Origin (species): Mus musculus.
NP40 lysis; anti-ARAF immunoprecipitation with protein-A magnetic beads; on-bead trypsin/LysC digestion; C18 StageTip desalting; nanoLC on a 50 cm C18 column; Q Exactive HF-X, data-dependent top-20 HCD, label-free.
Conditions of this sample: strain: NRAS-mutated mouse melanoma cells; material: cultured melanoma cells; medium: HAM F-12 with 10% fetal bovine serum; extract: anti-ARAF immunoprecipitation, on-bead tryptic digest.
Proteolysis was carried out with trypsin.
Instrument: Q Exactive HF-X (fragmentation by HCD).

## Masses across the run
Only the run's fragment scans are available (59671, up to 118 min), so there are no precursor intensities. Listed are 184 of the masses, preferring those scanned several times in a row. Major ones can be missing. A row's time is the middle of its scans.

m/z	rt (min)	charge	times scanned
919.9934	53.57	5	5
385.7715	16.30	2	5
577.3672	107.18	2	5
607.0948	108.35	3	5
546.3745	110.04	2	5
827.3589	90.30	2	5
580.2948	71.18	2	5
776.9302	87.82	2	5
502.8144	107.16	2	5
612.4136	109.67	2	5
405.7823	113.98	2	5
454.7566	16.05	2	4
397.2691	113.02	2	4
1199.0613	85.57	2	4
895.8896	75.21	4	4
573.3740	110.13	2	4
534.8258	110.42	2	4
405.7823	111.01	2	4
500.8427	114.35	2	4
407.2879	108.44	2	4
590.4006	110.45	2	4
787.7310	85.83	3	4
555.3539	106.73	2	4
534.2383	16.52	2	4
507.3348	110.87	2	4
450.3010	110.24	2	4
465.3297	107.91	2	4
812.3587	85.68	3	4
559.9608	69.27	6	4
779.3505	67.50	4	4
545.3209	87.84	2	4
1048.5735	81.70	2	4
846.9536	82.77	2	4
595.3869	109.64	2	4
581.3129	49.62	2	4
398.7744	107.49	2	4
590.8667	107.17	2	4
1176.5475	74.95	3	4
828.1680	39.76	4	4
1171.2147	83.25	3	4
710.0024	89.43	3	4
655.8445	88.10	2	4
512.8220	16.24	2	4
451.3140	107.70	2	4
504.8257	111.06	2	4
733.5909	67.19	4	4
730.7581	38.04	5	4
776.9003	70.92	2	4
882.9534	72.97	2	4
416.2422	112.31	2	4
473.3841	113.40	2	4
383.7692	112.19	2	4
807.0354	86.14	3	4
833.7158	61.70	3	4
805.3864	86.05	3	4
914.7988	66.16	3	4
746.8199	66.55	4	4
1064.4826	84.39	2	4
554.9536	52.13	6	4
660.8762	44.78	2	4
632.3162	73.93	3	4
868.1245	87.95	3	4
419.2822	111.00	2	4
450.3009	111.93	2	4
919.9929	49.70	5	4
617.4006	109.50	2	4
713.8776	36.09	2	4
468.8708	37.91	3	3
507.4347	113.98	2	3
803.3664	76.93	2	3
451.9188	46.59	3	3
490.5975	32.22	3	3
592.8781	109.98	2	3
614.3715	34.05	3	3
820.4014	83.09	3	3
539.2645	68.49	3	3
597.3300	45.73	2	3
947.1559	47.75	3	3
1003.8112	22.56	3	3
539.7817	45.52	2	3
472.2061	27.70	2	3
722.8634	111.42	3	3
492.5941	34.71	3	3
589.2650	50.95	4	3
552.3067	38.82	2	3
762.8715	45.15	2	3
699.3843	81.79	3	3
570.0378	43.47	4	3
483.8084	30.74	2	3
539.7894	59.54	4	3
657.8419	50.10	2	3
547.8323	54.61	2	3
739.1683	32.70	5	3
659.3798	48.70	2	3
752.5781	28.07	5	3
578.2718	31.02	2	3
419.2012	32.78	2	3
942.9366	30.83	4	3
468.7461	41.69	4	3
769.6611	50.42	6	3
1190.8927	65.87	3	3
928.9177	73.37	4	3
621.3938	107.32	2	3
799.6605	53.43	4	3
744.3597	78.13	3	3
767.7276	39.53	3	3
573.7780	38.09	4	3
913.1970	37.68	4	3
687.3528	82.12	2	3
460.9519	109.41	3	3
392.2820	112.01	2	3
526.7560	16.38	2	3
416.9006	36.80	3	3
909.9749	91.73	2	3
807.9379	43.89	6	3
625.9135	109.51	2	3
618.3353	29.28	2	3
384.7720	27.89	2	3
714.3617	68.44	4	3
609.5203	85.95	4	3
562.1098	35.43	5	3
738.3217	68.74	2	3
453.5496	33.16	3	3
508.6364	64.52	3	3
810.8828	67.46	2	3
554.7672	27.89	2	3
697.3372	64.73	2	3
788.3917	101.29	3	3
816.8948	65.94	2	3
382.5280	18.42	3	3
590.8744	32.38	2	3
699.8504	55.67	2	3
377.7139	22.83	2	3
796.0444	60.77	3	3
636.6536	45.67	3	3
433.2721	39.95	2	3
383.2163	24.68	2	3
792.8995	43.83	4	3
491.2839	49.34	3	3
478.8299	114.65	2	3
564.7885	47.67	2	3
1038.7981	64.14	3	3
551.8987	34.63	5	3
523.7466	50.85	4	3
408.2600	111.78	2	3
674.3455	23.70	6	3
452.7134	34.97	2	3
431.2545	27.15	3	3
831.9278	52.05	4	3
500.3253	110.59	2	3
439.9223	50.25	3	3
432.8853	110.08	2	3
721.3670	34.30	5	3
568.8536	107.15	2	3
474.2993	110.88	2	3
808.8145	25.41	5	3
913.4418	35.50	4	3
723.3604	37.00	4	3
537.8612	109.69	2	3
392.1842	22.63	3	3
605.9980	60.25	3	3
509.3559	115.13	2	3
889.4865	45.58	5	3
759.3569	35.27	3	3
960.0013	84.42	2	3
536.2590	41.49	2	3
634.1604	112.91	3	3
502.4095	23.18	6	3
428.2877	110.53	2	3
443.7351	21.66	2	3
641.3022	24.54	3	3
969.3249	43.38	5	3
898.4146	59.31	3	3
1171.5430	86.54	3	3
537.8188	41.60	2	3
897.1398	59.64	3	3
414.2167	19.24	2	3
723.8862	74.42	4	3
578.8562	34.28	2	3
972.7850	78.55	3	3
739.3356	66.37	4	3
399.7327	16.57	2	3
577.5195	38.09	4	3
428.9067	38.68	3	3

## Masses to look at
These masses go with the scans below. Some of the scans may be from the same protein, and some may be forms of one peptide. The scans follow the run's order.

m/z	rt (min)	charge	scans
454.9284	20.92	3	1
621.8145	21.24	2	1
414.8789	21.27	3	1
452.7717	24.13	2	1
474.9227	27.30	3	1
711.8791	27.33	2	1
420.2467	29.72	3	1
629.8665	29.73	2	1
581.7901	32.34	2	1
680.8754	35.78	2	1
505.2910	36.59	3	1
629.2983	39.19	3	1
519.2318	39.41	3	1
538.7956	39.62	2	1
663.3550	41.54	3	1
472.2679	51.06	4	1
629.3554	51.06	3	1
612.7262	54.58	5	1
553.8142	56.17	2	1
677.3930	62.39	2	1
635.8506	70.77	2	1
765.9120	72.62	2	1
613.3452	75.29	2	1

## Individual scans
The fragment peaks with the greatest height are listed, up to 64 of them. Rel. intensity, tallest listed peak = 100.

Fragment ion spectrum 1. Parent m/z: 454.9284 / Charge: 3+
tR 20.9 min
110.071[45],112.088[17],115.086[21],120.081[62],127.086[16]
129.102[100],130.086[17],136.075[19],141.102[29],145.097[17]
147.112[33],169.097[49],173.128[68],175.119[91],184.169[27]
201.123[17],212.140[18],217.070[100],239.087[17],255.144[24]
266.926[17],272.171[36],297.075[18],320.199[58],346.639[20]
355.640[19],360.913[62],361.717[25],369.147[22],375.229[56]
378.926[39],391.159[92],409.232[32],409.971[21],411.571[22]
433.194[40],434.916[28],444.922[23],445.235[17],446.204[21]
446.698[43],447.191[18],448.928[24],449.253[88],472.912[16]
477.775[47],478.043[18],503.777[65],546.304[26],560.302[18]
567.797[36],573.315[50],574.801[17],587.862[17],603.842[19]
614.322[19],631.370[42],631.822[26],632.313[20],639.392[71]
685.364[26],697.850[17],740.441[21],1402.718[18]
Putative IDs:
#1 SLRGAEALRHPR [very high, 99%]
Labelled peaks: immonium H 110.071; immonium R-NH3 112.088; a2 173.128; y1 175.119; b2 201.123; y2-NH3 255.144; y2 272.171; y6++ 375.229; y3 409.232; prec-H2O+++ 448.928; prec-NH3+++ 449.253; b9++ 477.775; y9++ 503.777; b10++ 546.304; y10-NH3++ 573.315; b6 614.322; b7 685.364

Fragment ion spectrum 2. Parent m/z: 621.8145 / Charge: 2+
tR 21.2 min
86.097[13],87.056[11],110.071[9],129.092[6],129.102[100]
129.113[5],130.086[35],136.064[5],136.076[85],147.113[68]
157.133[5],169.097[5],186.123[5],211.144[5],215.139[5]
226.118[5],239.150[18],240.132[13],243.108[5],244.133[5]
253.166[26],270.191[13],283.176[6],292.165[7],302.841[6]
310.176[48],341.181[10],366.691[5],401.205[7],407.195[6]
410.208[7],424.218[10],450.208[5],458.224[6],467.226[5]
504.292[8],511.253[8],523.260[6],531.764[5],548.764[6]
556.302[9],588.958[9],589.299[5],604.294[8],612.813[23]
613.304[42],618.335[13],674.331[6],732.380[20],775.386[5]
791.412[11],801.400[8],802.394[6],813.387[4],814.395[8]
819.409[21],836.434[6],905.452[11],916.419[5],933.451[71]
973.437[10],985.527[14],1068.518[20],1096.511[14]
Putative IDs:
#1 LRYANNSNYK [very high, 99%]
Labelled peaks: immonium L/I 86.097; immonium N 87.056; y1-H2O 129.102; immonium R 129.113; y1-NH3 130.086; immonium Y 136.076; y1 147.113; b2-NH3 253.166; b2 270.191; y2-H2O 292.165; y2 310.176; b6++ 366.691; b7-H2O++ 401.205; y3-NH3 407.195; b7++ 410.208; y3 424.218; b8-H2O++ 458.224; b8++ 467.226; b4 504.292; y4 511.253; b9++ 548.764; prec-H2O++ 612.813; prec-NH3++ 613.304; b5 618.335; b6 732.380; a7 791.412; b7-H2O 801.400; b7 819.409; a8 905.452; b8-NH3 916.419; b8 933.451; y8 973.437; a9 1068.518; b9 1096.511

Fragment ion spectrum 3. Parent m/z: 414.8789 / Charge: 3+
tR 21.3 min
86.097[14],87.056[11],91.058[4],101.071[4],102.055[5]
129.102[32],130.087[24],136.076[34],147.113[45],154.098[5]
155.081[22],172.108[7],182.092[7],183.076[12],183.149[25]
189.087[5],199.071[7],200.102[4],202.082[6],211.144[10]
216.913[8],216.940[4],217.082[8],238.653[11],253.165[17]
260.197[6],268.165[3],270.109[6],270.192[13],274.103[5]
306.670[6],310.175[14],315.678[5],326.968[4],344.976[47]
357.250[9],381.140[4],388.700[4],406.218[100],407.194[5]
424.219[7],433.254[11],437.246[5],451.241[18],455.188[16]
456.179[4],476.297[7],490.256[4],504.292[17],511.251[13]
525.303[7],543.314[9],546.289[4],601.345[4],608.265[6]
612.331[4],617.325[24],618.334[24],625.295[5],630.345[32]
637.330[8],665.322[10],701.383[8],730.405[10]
The same neutral mass as scan 2, at another charge and at about the same time. The peaks in common include that scan's b2, b4, b5, y1, y2, y3 and y4.
Putative IDs:
#1 LRYANNSNYK [very high, 99%]
Labelled peaks: immonium L/I 86.097; immonium N 87.056; y1-H2O 129.102; y1-NH3 130.087; immonium Y 136.076; y1 147.113; b2-NH3 253.165; b2 270.192; y2 310.175; y3-NH3 407.194; y3 424.219; b3 433.254; a4 476.297; b4 504.292; y4 511.251; y5-NH3 608.265; b5 618.334; y5 625.295

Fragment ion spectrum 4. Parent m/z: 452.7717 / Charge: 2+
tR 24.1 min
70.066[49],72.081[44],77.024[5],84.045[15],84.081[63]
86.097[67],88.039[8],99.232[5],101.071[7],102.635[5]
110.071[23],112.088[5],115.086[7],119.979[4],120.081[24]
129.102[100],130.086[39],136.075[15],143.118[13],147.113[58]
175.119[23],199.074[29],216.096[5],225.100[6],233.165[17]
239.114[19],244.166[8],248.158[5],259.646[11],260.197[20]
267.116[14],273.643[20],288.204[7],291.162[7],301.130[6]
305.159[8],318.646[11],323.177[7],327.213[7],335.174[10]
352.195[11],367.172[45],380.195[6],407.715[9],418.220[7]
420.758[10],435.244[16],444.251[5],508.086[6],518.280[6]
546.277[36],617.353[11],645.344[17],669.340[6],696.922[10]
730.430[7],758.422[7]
Putative IDs: no confident match

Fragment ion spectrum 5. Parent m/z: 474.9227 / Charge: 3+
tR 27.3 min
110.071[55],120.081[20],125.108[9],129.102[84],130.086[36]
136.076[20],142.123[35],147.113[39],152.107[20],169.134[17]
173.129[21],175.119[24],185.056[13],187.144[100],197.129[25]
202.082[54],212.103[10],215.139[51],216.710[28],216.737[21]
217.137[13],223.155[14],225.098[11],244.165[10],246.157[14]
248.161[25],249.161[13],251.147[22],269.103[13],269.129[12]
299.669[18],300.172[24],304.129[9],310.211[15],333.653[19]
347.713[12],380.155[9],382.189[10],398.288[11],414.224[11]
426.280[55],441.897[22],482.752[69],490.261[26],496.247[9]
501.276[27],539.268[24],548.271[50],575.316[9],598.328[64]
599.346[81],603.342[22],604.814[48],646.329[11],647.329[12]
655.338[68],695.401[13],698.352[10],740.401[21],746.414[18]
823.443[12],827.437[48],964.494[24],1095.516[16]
Putative IDs:
#1 LTIMHSHINGATK [very high, 99%]
Labelled peaks: immonium H 110.071; y1-H2O 129.102; y1-NH3 130.086; y1 147.113; a2 187.144; b2-H2O 197.129; b2 215.139; int. HS 225.098; y2 248.161; b3-H2O 310.211; int. IMH 382.189; y8++ 414.224; y9++ 482.752; y5 490.261; y10-H2O++ 539.268; y10++ 548.271; y6 603.342; y11++ 604.814; y12-H2O++ 646.329; y12++ 655.338; y7 740.401; y8 827.437; y9 964.494

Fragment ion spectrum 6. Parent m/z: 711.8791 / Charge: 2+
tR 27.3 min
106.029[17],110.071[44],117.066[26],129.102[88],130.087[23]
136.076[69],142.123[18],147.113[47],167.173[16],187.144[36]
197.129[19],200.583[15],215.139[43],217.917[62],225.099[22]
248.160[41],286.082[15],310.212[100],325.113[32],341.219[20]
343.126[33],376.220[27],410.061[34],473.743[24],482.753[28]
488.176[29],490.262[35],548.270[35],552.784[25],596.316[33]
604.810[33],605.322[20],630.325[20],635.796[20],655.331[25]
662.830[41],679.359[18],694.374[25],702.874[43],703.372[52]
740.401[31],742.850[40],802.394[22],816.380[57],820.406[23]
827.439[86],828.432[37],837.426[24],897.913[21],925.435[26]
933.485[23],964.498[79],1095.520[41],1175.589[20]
Same neutral mass as scan 5, at another charge and at about the same time. Recurring here: that scan's y5, y7, y8, y9, y9++, y10++, y11++ and y12++.
Putative IDs:
#1 LTIMHSHINGATK [very high, 99%]
Labelled peaks: immonium H 110.071; y1-H2O 129.102; y1-NH3 130.087; y1 147.113; a2 187.144; b2-H2O 197.129; b2 215.139; int. HS 225.099; y2 248.160; b3-H2O 310.212; y4 376.220; y9-H2O++ 473.743; y9++ 482.753; y5 490.262; y10++ 548.270; b10++ 552.784; b5 596.316; y11++ 604.810; b12-NH3++ 630.325; y12++ 655.331; prec-H2O++ 702.874; prec-NH3++ 703.372; y7 740.401; b7-H2O 802.394; b7 820.406; y8 827.439; b8 933.485; y9 964.498; y10 1095.520; b11 1175.589

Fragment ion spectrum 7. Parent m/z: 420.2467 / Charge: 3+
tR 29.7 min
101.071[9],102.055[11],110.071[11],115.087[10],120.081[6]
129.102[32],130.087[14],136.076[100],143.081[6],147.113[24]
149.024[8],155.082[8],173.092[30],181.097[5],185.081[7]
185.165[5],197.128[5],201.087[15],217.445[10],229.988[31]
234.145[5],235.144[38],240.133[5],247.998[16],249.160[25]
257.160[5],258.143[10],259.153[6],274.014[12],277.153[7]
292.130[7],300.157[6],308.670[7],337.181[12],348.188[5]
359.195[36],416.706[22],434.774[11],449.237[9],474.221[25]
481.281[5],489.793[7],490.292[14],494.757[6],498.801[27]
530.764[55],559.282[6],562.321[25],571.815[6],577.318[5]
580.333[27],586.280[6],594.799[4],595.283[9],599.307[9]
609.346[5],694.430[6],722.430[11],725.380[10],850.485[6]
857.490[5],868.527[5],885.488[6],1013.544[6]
Putative IDs:
#1 VYQVRPQLQK [high, 90%]
Labelled peaks: immonium Q 101.071; y1-H2O 129.102; y1-NH3 130.087; immonium Y 136.076; y1 147.113; a2 235.144; y2-H2O 257.160; y2-NH3 258.143; y7++ 434.774; y8-NH3++ 490.292; y8++ 498.801; y9-NH3++ 571.815; y9++ 580.333

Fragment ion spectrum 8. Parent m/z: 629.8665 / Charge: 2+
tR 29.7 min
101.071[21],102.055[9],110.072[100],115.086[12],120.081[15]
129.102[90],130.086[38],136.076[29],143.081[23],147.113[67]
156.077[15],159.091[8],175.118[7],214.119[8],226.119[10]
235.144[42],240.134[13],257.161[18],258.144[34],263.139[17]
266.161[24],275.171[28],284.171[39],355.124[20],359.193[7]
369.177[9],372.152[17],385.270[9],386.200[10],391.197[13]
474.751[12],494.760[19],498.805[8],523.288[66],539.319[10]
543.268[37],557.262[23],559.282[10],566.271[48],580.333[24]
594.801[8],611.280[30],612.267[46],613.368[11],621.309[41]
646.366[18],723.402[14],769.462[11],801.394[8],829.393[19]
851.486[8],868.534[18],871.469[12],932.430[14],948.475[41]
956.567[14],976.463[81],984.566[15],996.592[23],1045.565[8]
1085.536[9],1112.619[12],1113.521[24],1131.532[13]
Same neutral mass as scan 7, at another charge and at about the same time. Shared peaks include that scan's y1, y8++ and y9++.
Putative IDs:
#1 VYQVRPQLQK [very high, 99%]
Labelled peaks: immonium Q 101.071; y1-H2O 129.102; y1-NH3 130.086; immonium Y 136.076; y1 147.113; a2 235.144; y2-H2O 257.161; y2-NH3 258.144; b2 263.139; y2 275.171; b3 391.197; y8++ 498.805; y9++ 580.333; y5 613.368; b5 646.366; y6 769.462; y7 868.534; a8 956.567; b8 984.566; y8 996.592; b9 1112.619
Probable second peptide in the scan: AAAPPQPSPPPTK, 2+, precursor 629.84. Ions: b2 143.081; b3 214.119; y5 539.319; y7 723.402; y10 1045.565

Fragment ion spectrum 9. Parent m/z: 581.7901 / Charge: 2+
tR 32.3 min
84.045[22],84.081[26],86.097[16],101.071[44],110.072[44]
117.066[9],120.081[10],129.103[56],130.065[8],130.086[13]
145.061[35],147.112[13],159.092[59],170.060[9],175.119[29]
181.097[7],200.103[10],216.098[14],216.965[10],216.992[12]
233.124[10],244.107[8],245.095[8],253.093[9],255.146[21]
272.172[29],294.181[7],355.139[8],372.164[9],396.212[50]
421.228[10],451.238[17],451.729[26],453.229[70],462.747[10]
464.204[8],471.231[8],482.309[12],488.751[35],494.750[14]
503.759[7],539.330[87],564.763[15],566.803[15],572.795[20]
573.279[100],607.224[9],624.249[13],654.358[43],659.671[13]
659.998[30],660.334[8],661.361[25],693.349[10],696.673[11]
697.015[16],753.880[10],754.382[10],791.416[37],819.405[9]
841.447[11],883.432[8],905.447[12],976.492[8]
Putative IDs:
#1 WGQHDGPLPR [very high, 99%]
Labelled peaks: immonium Q-NH3 84.045; immonium L/I 86.097; immonium Q 101.071; immonium H 110.072; immonium W 159.092; y1 175.119; b2 244.107; int. HD 253.093; y2-NH3 255.146; y2 272.172; b3-NH3 355.139; b3 372.164; y7++ 396.212; y8-H2O++ 451.238; y8-NH3++ 451.729; y4 482.309; y9++ 488.751; y5 539.330; prec-NH3++ 573.279; b5-NH3 607.224; b5 624.249; y6 654.358; y7 791.416; y9 976.492

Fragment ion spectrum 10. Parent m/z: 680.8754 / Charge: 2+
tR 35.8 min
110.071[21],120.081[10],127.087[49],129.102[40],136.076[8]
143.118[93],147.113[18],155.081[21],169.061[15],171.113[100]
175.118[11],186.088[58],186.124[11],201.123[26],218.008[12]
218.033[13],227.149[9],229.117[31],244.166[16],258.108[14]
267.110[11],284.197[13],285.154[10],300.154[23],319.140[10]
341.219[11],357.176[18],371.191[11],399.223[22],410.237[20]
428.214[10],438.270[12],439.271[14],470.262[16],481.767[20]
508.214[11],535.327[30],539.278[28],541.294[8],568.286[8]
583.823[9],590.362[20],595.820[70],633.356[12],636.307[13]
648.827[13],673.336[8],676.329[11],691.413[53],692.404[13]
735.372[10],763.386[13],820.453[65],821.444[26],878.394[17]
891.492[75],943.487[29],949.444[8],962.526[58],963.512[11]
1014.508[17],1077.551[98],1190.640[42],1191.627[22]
Putative IDs:
#1 AVIDAAETSSLRK [very high, 99%]
Labelled peaks: y1-H2O 129.102; a2 143.118; y1 147.113; b2 171.113; int. SL 201.123; int. ID 229.117; int. DAA 258.108; b3 284.197; int. IDA 300.154; int. IDAA 371.191; b4 399.223; b5 470.262; y9++ 481.767; y10++ 539.278; b6 541.294; y5 590.362; y11++ 595.820; y6 691.413; y7 820.453; y8 891.492; y9 962.526; y10 1077.551; y11 1190.640

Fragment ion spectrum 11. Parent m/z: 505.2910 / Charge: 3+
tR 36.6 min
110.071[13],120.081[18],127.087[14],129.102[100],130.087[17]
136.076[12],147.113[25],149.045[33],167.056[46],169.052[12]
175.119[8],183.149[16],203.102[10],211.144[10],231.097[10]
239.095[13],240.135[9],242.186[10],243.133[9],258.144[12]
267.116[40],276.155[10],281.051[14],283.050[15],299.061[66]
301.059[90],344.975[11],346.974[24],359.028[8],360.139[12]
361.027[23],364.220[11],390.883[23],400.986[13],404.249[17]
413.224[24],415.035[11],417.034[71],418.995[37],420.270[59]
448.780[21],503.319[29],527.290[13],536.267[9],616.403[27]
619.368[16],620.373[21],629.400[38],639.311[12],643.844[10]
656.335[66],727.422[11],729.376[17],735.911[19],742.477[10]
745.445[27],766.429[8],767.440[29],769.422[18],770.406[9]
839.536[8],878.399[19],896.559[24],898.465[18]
Putative IDs:
#1 QRLEEIEIVKEK [very high, 99%]
Labelled peaks: y1-H2O 129.102; y1-NH3 130.087; y1 147.113; y2-H2O 258.144; y2 276.155; y6-H2O++ 364.220; y3 404.249; y4 503.319; b4 527.290; y5 616.403; b5-NH3 639.311; b5 656.335; y6 745.445; b6 769.422; b7 898.465

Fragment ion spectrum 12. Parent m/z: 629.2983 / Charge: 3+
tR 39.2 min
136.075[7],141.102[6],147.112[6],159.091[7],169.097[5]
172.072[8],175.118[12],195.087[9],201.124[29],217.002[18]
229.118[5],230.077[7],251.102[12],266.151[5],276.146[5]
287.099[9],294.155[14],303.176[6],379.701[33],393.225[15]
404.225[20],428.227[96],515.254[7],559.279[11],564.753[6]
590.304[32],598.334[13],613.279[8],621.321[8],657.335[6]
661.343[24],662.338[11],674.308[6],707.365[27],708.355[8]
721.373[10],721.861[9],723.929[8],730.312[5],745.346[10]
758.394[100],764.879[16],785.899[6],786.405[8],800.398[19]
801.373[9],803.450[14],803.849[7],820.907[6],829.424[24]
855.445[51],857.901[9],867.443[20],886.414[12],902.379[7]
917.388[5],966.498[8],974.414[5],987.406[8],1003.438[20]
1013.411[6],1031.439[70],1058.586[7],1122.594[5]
Putative IDs:
#1 GGGDADTRATEPPAWTGAR [very high, 99%]
Labelled peaks: int. PA-CO 141.102; immonium W 159.091; int. PA 169.097; b3 172.072; y1 175.118; int. GGD 230.077; int. PPA 266.151; b4 287.099; y3 303.176; y7++ 379.701; y4 404.225; y8++ 428.227; b12++ 564.753; y5 590.304; b13++ 613.279; y6 661.343; y13++ 707.365; b8 730.312; y7 758.394; y14++ 764.879; y15++ 800.398; y8 855.445; y17++ 886.414; a11 1003.438; b11 1031.439

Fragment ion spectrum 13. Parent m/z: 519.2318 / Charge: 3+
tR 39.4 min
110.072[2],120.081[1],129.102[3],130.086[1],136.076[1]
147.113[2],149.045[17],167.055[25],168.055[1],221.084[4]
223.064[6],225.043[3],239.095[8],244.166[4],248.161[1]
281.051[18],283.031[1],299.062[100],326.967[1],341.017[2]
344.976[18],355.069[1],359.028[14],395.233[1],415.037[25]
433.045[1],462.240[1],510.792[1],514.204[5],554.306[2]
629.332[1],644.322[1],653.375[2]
Putative IDs:
#1 HFNDPNSDAYFTK [high, 90%]
Labelled peaks: immonium H 110.072; immonium F 120.081; y1-H2O 129.102; y1-NH3 130.086; immonium Y 136.076; y1 147.113; y2 248.161; y3 395.233; b4 514.204; y5 629.332

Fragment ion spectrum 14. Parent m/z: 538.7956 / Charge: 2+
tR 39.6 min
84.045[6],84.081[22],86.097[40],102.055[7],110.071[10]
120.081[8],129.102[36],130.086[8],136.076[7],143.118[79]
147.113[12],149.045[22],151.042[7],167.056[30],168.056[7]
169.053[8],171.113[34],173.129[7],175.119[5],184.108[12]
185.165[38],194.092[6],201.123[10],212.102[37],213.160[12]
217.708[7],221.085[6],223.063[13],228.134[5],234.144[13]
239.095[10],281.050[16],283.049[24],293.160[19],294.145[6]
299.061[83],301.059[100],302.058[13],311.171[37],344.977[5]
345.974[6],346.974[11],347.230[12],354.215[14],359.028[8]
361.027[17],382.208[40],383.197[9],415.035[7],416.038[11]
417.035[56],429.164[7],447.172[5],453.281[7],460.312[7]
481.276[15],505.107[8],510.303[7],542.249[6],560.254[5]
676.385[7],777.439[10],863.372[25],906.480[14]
Putative IDs:
#1 AVETTDIISK [very high, 99%]
Labelled peaks: immonium E-H2O 84.045; immonium K-NH3 84.081; immonium L/I 86.097; immonium E 102.055; y1-H2O 129.102; y1-NH3 130.086; a2 143.118; y1 147.113; b2 171.113; y2 234.144; y3 347.230; b4-H2O 383.197; int. ETTD 447.172; y4 460.312; y6 676.385; y7 777.439; y8 906.480

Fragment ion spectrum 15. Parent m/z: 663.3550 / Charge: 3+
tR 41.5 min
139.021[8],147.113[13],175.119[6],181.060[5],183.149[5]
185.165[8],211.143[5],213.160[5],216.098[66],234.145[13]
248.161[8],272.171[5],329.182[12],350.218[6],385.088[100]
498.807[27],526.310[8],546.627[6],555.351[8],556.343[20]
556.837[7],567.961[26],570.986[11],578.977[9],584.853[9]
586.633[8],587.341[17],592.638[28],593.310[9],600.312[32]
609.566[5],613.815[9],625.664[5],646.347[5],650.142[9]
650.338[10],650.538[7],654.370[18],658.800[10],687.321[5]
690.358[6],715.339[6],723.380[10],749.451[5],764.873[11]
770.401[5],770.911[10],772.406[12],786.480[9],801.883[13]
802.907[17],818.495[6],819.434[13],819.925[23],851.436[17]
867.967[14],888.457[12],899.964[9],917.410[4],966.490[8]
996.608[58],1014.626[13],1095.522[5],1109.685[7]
Putative IDs:
#1 IVHSSMTRAVETTDIISK [high, 90%]
Labelled peaks: y1 147.113; a2 185.165; b2 213.160; y2 234.145; b3 350.218; y16+++ 592.638; y17+++ 625.664; b14++ 764.873; y15++ 819.925; y16++ 888.457; b9-NH3 966.490

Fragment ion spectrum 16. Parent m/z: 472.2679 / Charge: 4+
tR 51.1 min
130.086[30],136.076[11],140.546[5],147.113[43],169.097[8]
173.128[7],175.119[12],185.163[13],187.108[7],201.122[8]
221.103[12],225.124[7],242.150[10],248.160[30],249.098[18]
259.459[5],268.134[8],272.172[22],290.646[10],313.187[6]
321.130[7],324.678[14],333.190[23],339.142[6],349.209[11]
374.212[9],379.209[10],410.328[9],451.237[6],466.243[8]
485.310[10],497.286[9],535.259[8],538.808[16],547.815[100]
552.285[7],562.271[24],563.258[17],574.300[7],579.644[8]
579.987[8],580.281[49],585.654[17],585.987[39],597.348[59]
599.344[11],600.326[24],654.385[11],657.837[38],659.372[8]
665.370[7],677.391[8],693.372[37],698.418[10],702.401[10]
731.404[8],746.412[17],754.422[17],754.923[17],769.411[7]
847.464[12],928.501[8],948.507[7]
Putative IDs:
#1 IQHSNIVTLREVFTTK [very high, 99%]
Labelled peaks: y1-NH3 130.086; y1 147.113; int. VT-CO 173.128; int. VT 201.122; b2-NH3 225.124; b2 242.150; y2 248.160; b5++ 290.646; int. HSN-H2O 321.130; int. HSN 339.142; y3 349.209; b3 379.209; b4 466.243; y8++ 497.286; y9-H2O++ 538.808; y9++ 547.815; b5-H2O 562.271; b5-NH3 563.258; b5 580.281; y10++ 597.348; a6 665.370; b6 693.372; y12-NH3++ 702.401; y13++ 754.422; y13++ isotope 754.923

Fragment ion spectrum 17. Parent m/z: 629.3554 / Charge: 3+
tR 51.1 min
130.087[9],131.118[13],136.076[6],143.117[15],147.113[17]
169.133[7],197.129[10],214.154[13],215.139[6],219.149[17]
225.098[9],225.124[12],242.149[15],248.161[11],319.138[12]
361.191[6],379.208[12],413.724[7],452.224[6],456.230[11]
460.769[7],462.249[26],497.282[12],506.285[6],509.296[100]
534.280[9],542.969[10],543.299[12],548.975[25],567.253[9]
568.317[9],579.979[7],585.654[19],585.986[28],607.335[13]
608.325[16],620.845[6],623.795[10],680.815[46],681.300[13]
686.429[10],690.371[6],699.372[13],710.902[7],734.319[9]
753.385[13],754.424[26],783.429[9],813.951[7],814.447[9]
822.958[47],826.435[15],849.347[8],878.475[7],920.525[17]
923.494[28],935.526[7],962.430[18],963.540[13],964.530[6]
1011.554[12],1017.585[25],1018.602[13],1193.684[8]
The same neutral mass as scan 16, at another charge and at about the same time. The peaks in common include that scan's b2, b3, y1, y2, y8++ and y13++.
Putative IDs:
#1 IQHSNIVTLREVFTTK [high, 90%]
Labelled peaks: y1-NH3 130.087; y1 147.113; a2 214.154; b2-NH3 225.124; b2 242.149; y2 248.161; b3 379.208; int. HSNI 452.224; y8++ 497.282; y14+++ 548.975; y12++ 710.902; y13++ 754.424; y14-H2O++ 813.951; y14-NH3++ 814.447; y14++ 822.958; y15-NH3++ 878.475; y10 1193.684

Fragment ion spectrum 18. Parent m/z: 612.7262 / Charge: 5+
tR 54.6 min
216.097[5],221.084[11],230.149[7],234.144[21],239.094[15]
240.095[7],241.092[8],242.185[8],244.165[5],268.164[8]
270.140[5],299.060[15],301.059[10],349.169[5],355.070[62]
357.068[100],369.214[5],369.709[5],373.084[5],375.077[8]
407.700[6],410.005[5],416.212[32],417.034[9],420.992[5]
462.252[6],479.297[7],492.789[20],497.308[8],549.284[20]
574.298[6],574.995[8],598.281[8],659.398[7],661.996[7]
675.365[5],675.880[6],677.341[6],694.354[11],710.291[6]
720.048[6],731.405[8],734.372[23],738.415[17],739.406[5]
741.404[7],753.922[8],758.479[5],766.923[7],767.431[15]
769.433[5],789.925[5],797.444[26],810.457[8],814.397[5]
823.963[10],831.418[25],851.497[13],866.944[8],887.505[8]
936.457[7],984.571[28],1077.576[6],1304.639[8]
Putative IDs:
#1 KTPVAPGPPSHFSPNKLPTFGAPGQSLDSK [high, 90%]
Labelled peaks: b2 230.149; y2 234.144; int. PVA 268.164; y3 349.169; int. TPVA 369.214; y8-NH3++ 407.700; y8++ 416.212; y4 462.252; b5-H2O 479.297; b5 497.308; y5 549.284; int. PGQSLD 598.281; y6 677.341; b21+++ 720.048; b8-NH3 731.405; y7 734.372; y8-NH3 814.397; y8 831.418; y13 1304.639

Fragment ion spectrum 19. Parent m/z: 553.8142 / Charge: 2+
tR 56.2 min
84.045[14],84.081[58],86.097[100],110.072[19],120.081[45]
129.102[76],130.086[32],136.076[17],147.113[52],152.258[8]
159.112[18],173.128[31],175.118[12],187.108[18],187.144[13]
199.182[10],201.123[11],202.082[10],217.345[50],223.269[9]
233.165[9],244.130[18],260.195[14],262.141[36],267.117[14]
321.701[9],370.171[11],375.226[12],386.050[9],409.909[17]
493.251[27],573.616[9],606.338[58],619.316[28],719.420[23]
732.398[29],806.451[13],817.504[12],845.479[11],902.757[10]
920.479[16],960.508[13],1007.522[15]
Putative IDs:
#1 RDLSFLLDK [high, 95%]
Labelled peaks: immonium K-NH3 84.081; immonium L/I 86.097; immonium F 120.081; y1-H2O 129.102; y1-NH3 130.086; y1 147.113; y2-H2O 244.130; y2 262.141; y3 375.226; b5 619.316; b6 732.398; b7 845.479; b8 960.508

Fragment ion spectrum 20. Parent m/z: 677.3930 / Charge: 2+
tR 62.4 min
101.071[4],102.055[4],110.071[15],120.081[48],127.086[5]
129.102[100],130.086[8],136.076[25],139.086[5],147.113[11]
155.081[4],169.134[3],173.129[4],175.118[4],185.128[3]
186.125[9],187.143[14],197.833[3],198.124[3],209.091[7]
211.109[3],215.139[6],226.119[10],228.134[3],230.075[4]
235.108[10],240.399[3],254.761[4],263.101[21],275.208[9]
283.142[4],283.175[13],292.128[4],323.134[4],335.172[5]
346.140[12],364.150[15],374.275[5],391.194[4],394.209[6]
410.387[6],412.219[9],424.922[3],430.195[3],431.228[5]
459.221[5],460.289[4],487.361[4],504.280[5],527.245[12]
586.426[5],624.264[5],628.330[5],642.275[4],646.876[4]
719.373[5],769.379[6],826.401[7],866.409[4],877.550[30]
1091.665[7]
Putative IDs:
#1 FDTIYQVLVKK [very high, 99%]
Labelled peaks: immonium Q 101.071; immonium F 120.081; y1-H2O 129.102; y1-NH3 130.086; immonium Y 136.076; y1 147.113; a2 235.108; b2 263.101; y2 275.208; b3-H2O 346.140; b3 364.150; y3 374.275; int. YQV 391.194; b4-H2O 459.221; y4 487.361; int. IYQV 504.280; y5 586.426; y7 877.550; y9 1091.665

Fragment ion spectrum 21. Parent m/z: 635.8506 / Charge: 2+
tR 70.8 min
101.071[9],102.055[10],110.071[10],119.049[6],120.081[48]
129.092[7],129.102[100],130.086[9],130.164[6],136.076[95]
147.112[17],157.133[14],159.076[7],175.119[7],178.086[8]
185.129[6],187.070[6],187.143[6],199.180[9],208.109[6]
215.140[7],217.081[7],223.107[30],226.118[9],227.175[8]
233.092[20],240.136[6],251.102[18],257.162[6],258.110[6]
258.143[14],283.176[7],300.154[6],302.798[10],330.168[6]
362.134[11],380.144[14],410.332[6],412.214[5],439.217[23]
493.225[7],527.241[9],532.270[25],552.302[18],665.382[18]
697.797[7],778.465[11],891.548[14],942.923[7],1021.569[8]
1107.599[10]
Putative IDs:
#1 YSELIILYEK [very high, 99%]
Labelled peaks: immonium E 102.055; y1-H2O 129.102; y1-NH3 130.086; immonium Y 136.076; y1 147.112; int. LI-CO 199.180; int. SE 217.081; a2 223.107; int. LI 227.175; b2-H2O 233.092; b2 251.102; y2-H2O 258.143; b3-H2O 362.134; b3 380.144; y3 439.217; b4 493.225; y4 552.302; y5 665.382; y6 778.465; y7 891.548

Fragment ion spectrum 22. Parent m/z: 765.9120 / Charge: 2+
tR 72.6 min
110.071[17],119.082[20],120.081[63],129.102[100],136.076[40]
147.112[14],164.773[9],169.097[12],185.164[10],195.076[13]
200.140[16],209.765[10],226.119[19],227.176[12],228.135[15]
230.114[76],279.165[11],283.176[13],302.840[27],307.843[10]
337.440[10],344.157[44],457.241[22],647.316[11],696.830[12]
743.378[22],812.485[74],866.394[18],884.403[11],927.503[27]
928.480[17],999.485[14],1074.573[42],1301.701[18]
Putative IDs:
#1 TQNLFDPEVVQIK [very high, 99%]
Labelled peaks: immonium F 120.081; y1-H2O 129.102; y1 147.112; int. NL-CO 200.140; int. NL 228.135; b2 230.114; b3 344.157; b4 457.241; y7 812.485; y8 927.503; y9 1074.573; y11 1301.701

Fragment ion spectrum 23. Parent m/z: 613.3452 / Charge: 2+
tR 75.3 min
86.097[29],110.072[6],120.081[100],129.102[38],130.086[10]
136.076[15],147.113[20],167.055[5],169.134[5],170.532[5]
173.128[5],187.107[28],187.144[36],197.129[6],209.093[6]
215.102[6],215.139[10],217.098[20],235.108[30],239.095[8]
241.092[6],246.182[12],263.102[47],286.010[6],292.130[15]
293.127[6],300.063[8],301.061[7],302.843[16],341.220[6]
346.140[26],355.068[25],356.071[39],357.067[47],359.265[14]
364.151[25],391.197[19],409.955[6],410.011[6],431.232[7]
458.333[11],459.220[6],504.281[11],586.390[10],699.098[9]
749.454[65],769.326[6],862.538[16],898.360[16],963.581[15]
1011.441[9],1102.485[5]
Relative to scan 20, this peptide measures about 128.10 Da lighter. Recurring here: scan 20's b2, b3 and y1. Shifted by that mass: scan 20's y3 to 246.182 (y2 here), y4 to 359.265 (y3 here), y5 to 458.333 (y4 here), y7 to 749.454 (y6 here), y9 to 963.581 (y8 here).
Putative IDs:
#1 FDTIYQVLVK [very high, 99%]
Labelled peaks: immonium L/I 86.097; immonium F 120.081; y1-H2O 129.102; y1-NH3 130.086; immonium Y 136.076; y1 147.113; int. TI-CO 187.144; int. TI-H2O 197.129; int. TI 215.139; a2 235.108; y2 246.182; b2 263.102; int. YQ 292.130; int. QVL 341.220; b3-H2O 346.140; y3 359.265; b3 364.151; int. YQV 391.197; y4 458.333; b4-H2O 459.220; int. IYQV 504.281; y5 586.390; y6 749.454; y7 862.538; y8 963.581

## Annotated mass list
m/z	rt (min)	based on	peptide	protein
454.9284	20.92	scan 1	SLRGAEALRHPR	Znfx1
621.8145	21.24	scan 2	LRYANNSNYK	Magoh (or a close relative)
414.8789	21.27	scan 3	LRYANNSNYK	Magoh (or a close relative)
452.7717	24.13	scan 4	unlabelled	-
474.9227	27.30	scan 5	LTIMHSHINGATK	Trim25
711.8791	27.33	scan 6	LTIMHSHINGATK	Trim25
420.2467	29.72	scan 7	VYQVRPQLQK	Trim25
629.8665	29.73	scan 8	VYQVRPQLQK	Trim25
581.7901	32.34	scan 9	WGQHDGPLPR	Pan3
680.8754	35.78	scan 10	AVIDAAETSSLRK	Trim25
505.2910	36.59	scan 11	QRLEEIEIVKEK	Znfx1
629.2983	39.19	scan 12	GGGDADTRATEPPAWTGAR	Pgam5
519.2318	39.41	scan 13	HFNDPNSDAYFTK	Pan3
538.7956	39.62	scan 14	AVETTDIISK	Pgam5
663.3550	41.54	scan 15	IVHSSMTRAVETTDIISK	Pgam5
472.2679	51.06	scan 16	IQHSNIVTLREVFTTK	Pan3
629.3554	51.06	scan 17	IQHSNIVTLREVFTTK	Pan3
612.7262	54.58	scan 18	KTPVAPGPPSHFSPNKLPTFGAPGQSLDSK	Trim25
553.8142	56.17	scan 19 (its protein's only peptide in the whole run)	RDLSFLLDK	Phf2 (rests on one peptide)
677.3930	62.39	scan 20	FDTIYQVLVKK	Trim25
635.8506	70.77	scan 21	YSELIILYEK	Vps39
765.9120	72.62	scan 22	TQNLFDPEVVQIK	Mbip
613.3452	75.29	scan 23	FDTIYQVLVK	Trim25

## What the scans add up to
- Scans 1 and 11: 2 peptides of NFX1-type zinc finger-containing protein 1 (Znfx1, Q8R151). These scans cover residues 563-574 and 1630-1641 of its 1909 residues.
- Scans 5, 6, 7, 8, 10, 18, 20 and 23: 6 peptides of E3 ubiquitin/ISG15 ligase TRIM25 (Trim25, Q61510). These scans cover residues 56-65, 205-217, 249-261, 273-283 and 392-421 of its 634 residues.
- Scans 9, 13, 16 and 17: 3 peptides of PAN2-PAN3 deadenylation complex subunit Pan3 (Pan3, Q640Q5). These scans cover residues 543-558, 582-594 and 597-606 of its 887 residues.
- Scans 12, 14 and 15: 3 peptides of Serine/threonine-protein phosphatase PGAM5, mitochondrial (Pgam5, Q8BX10). These scans cover residues 33-51 and 144-161 of its 288 residues.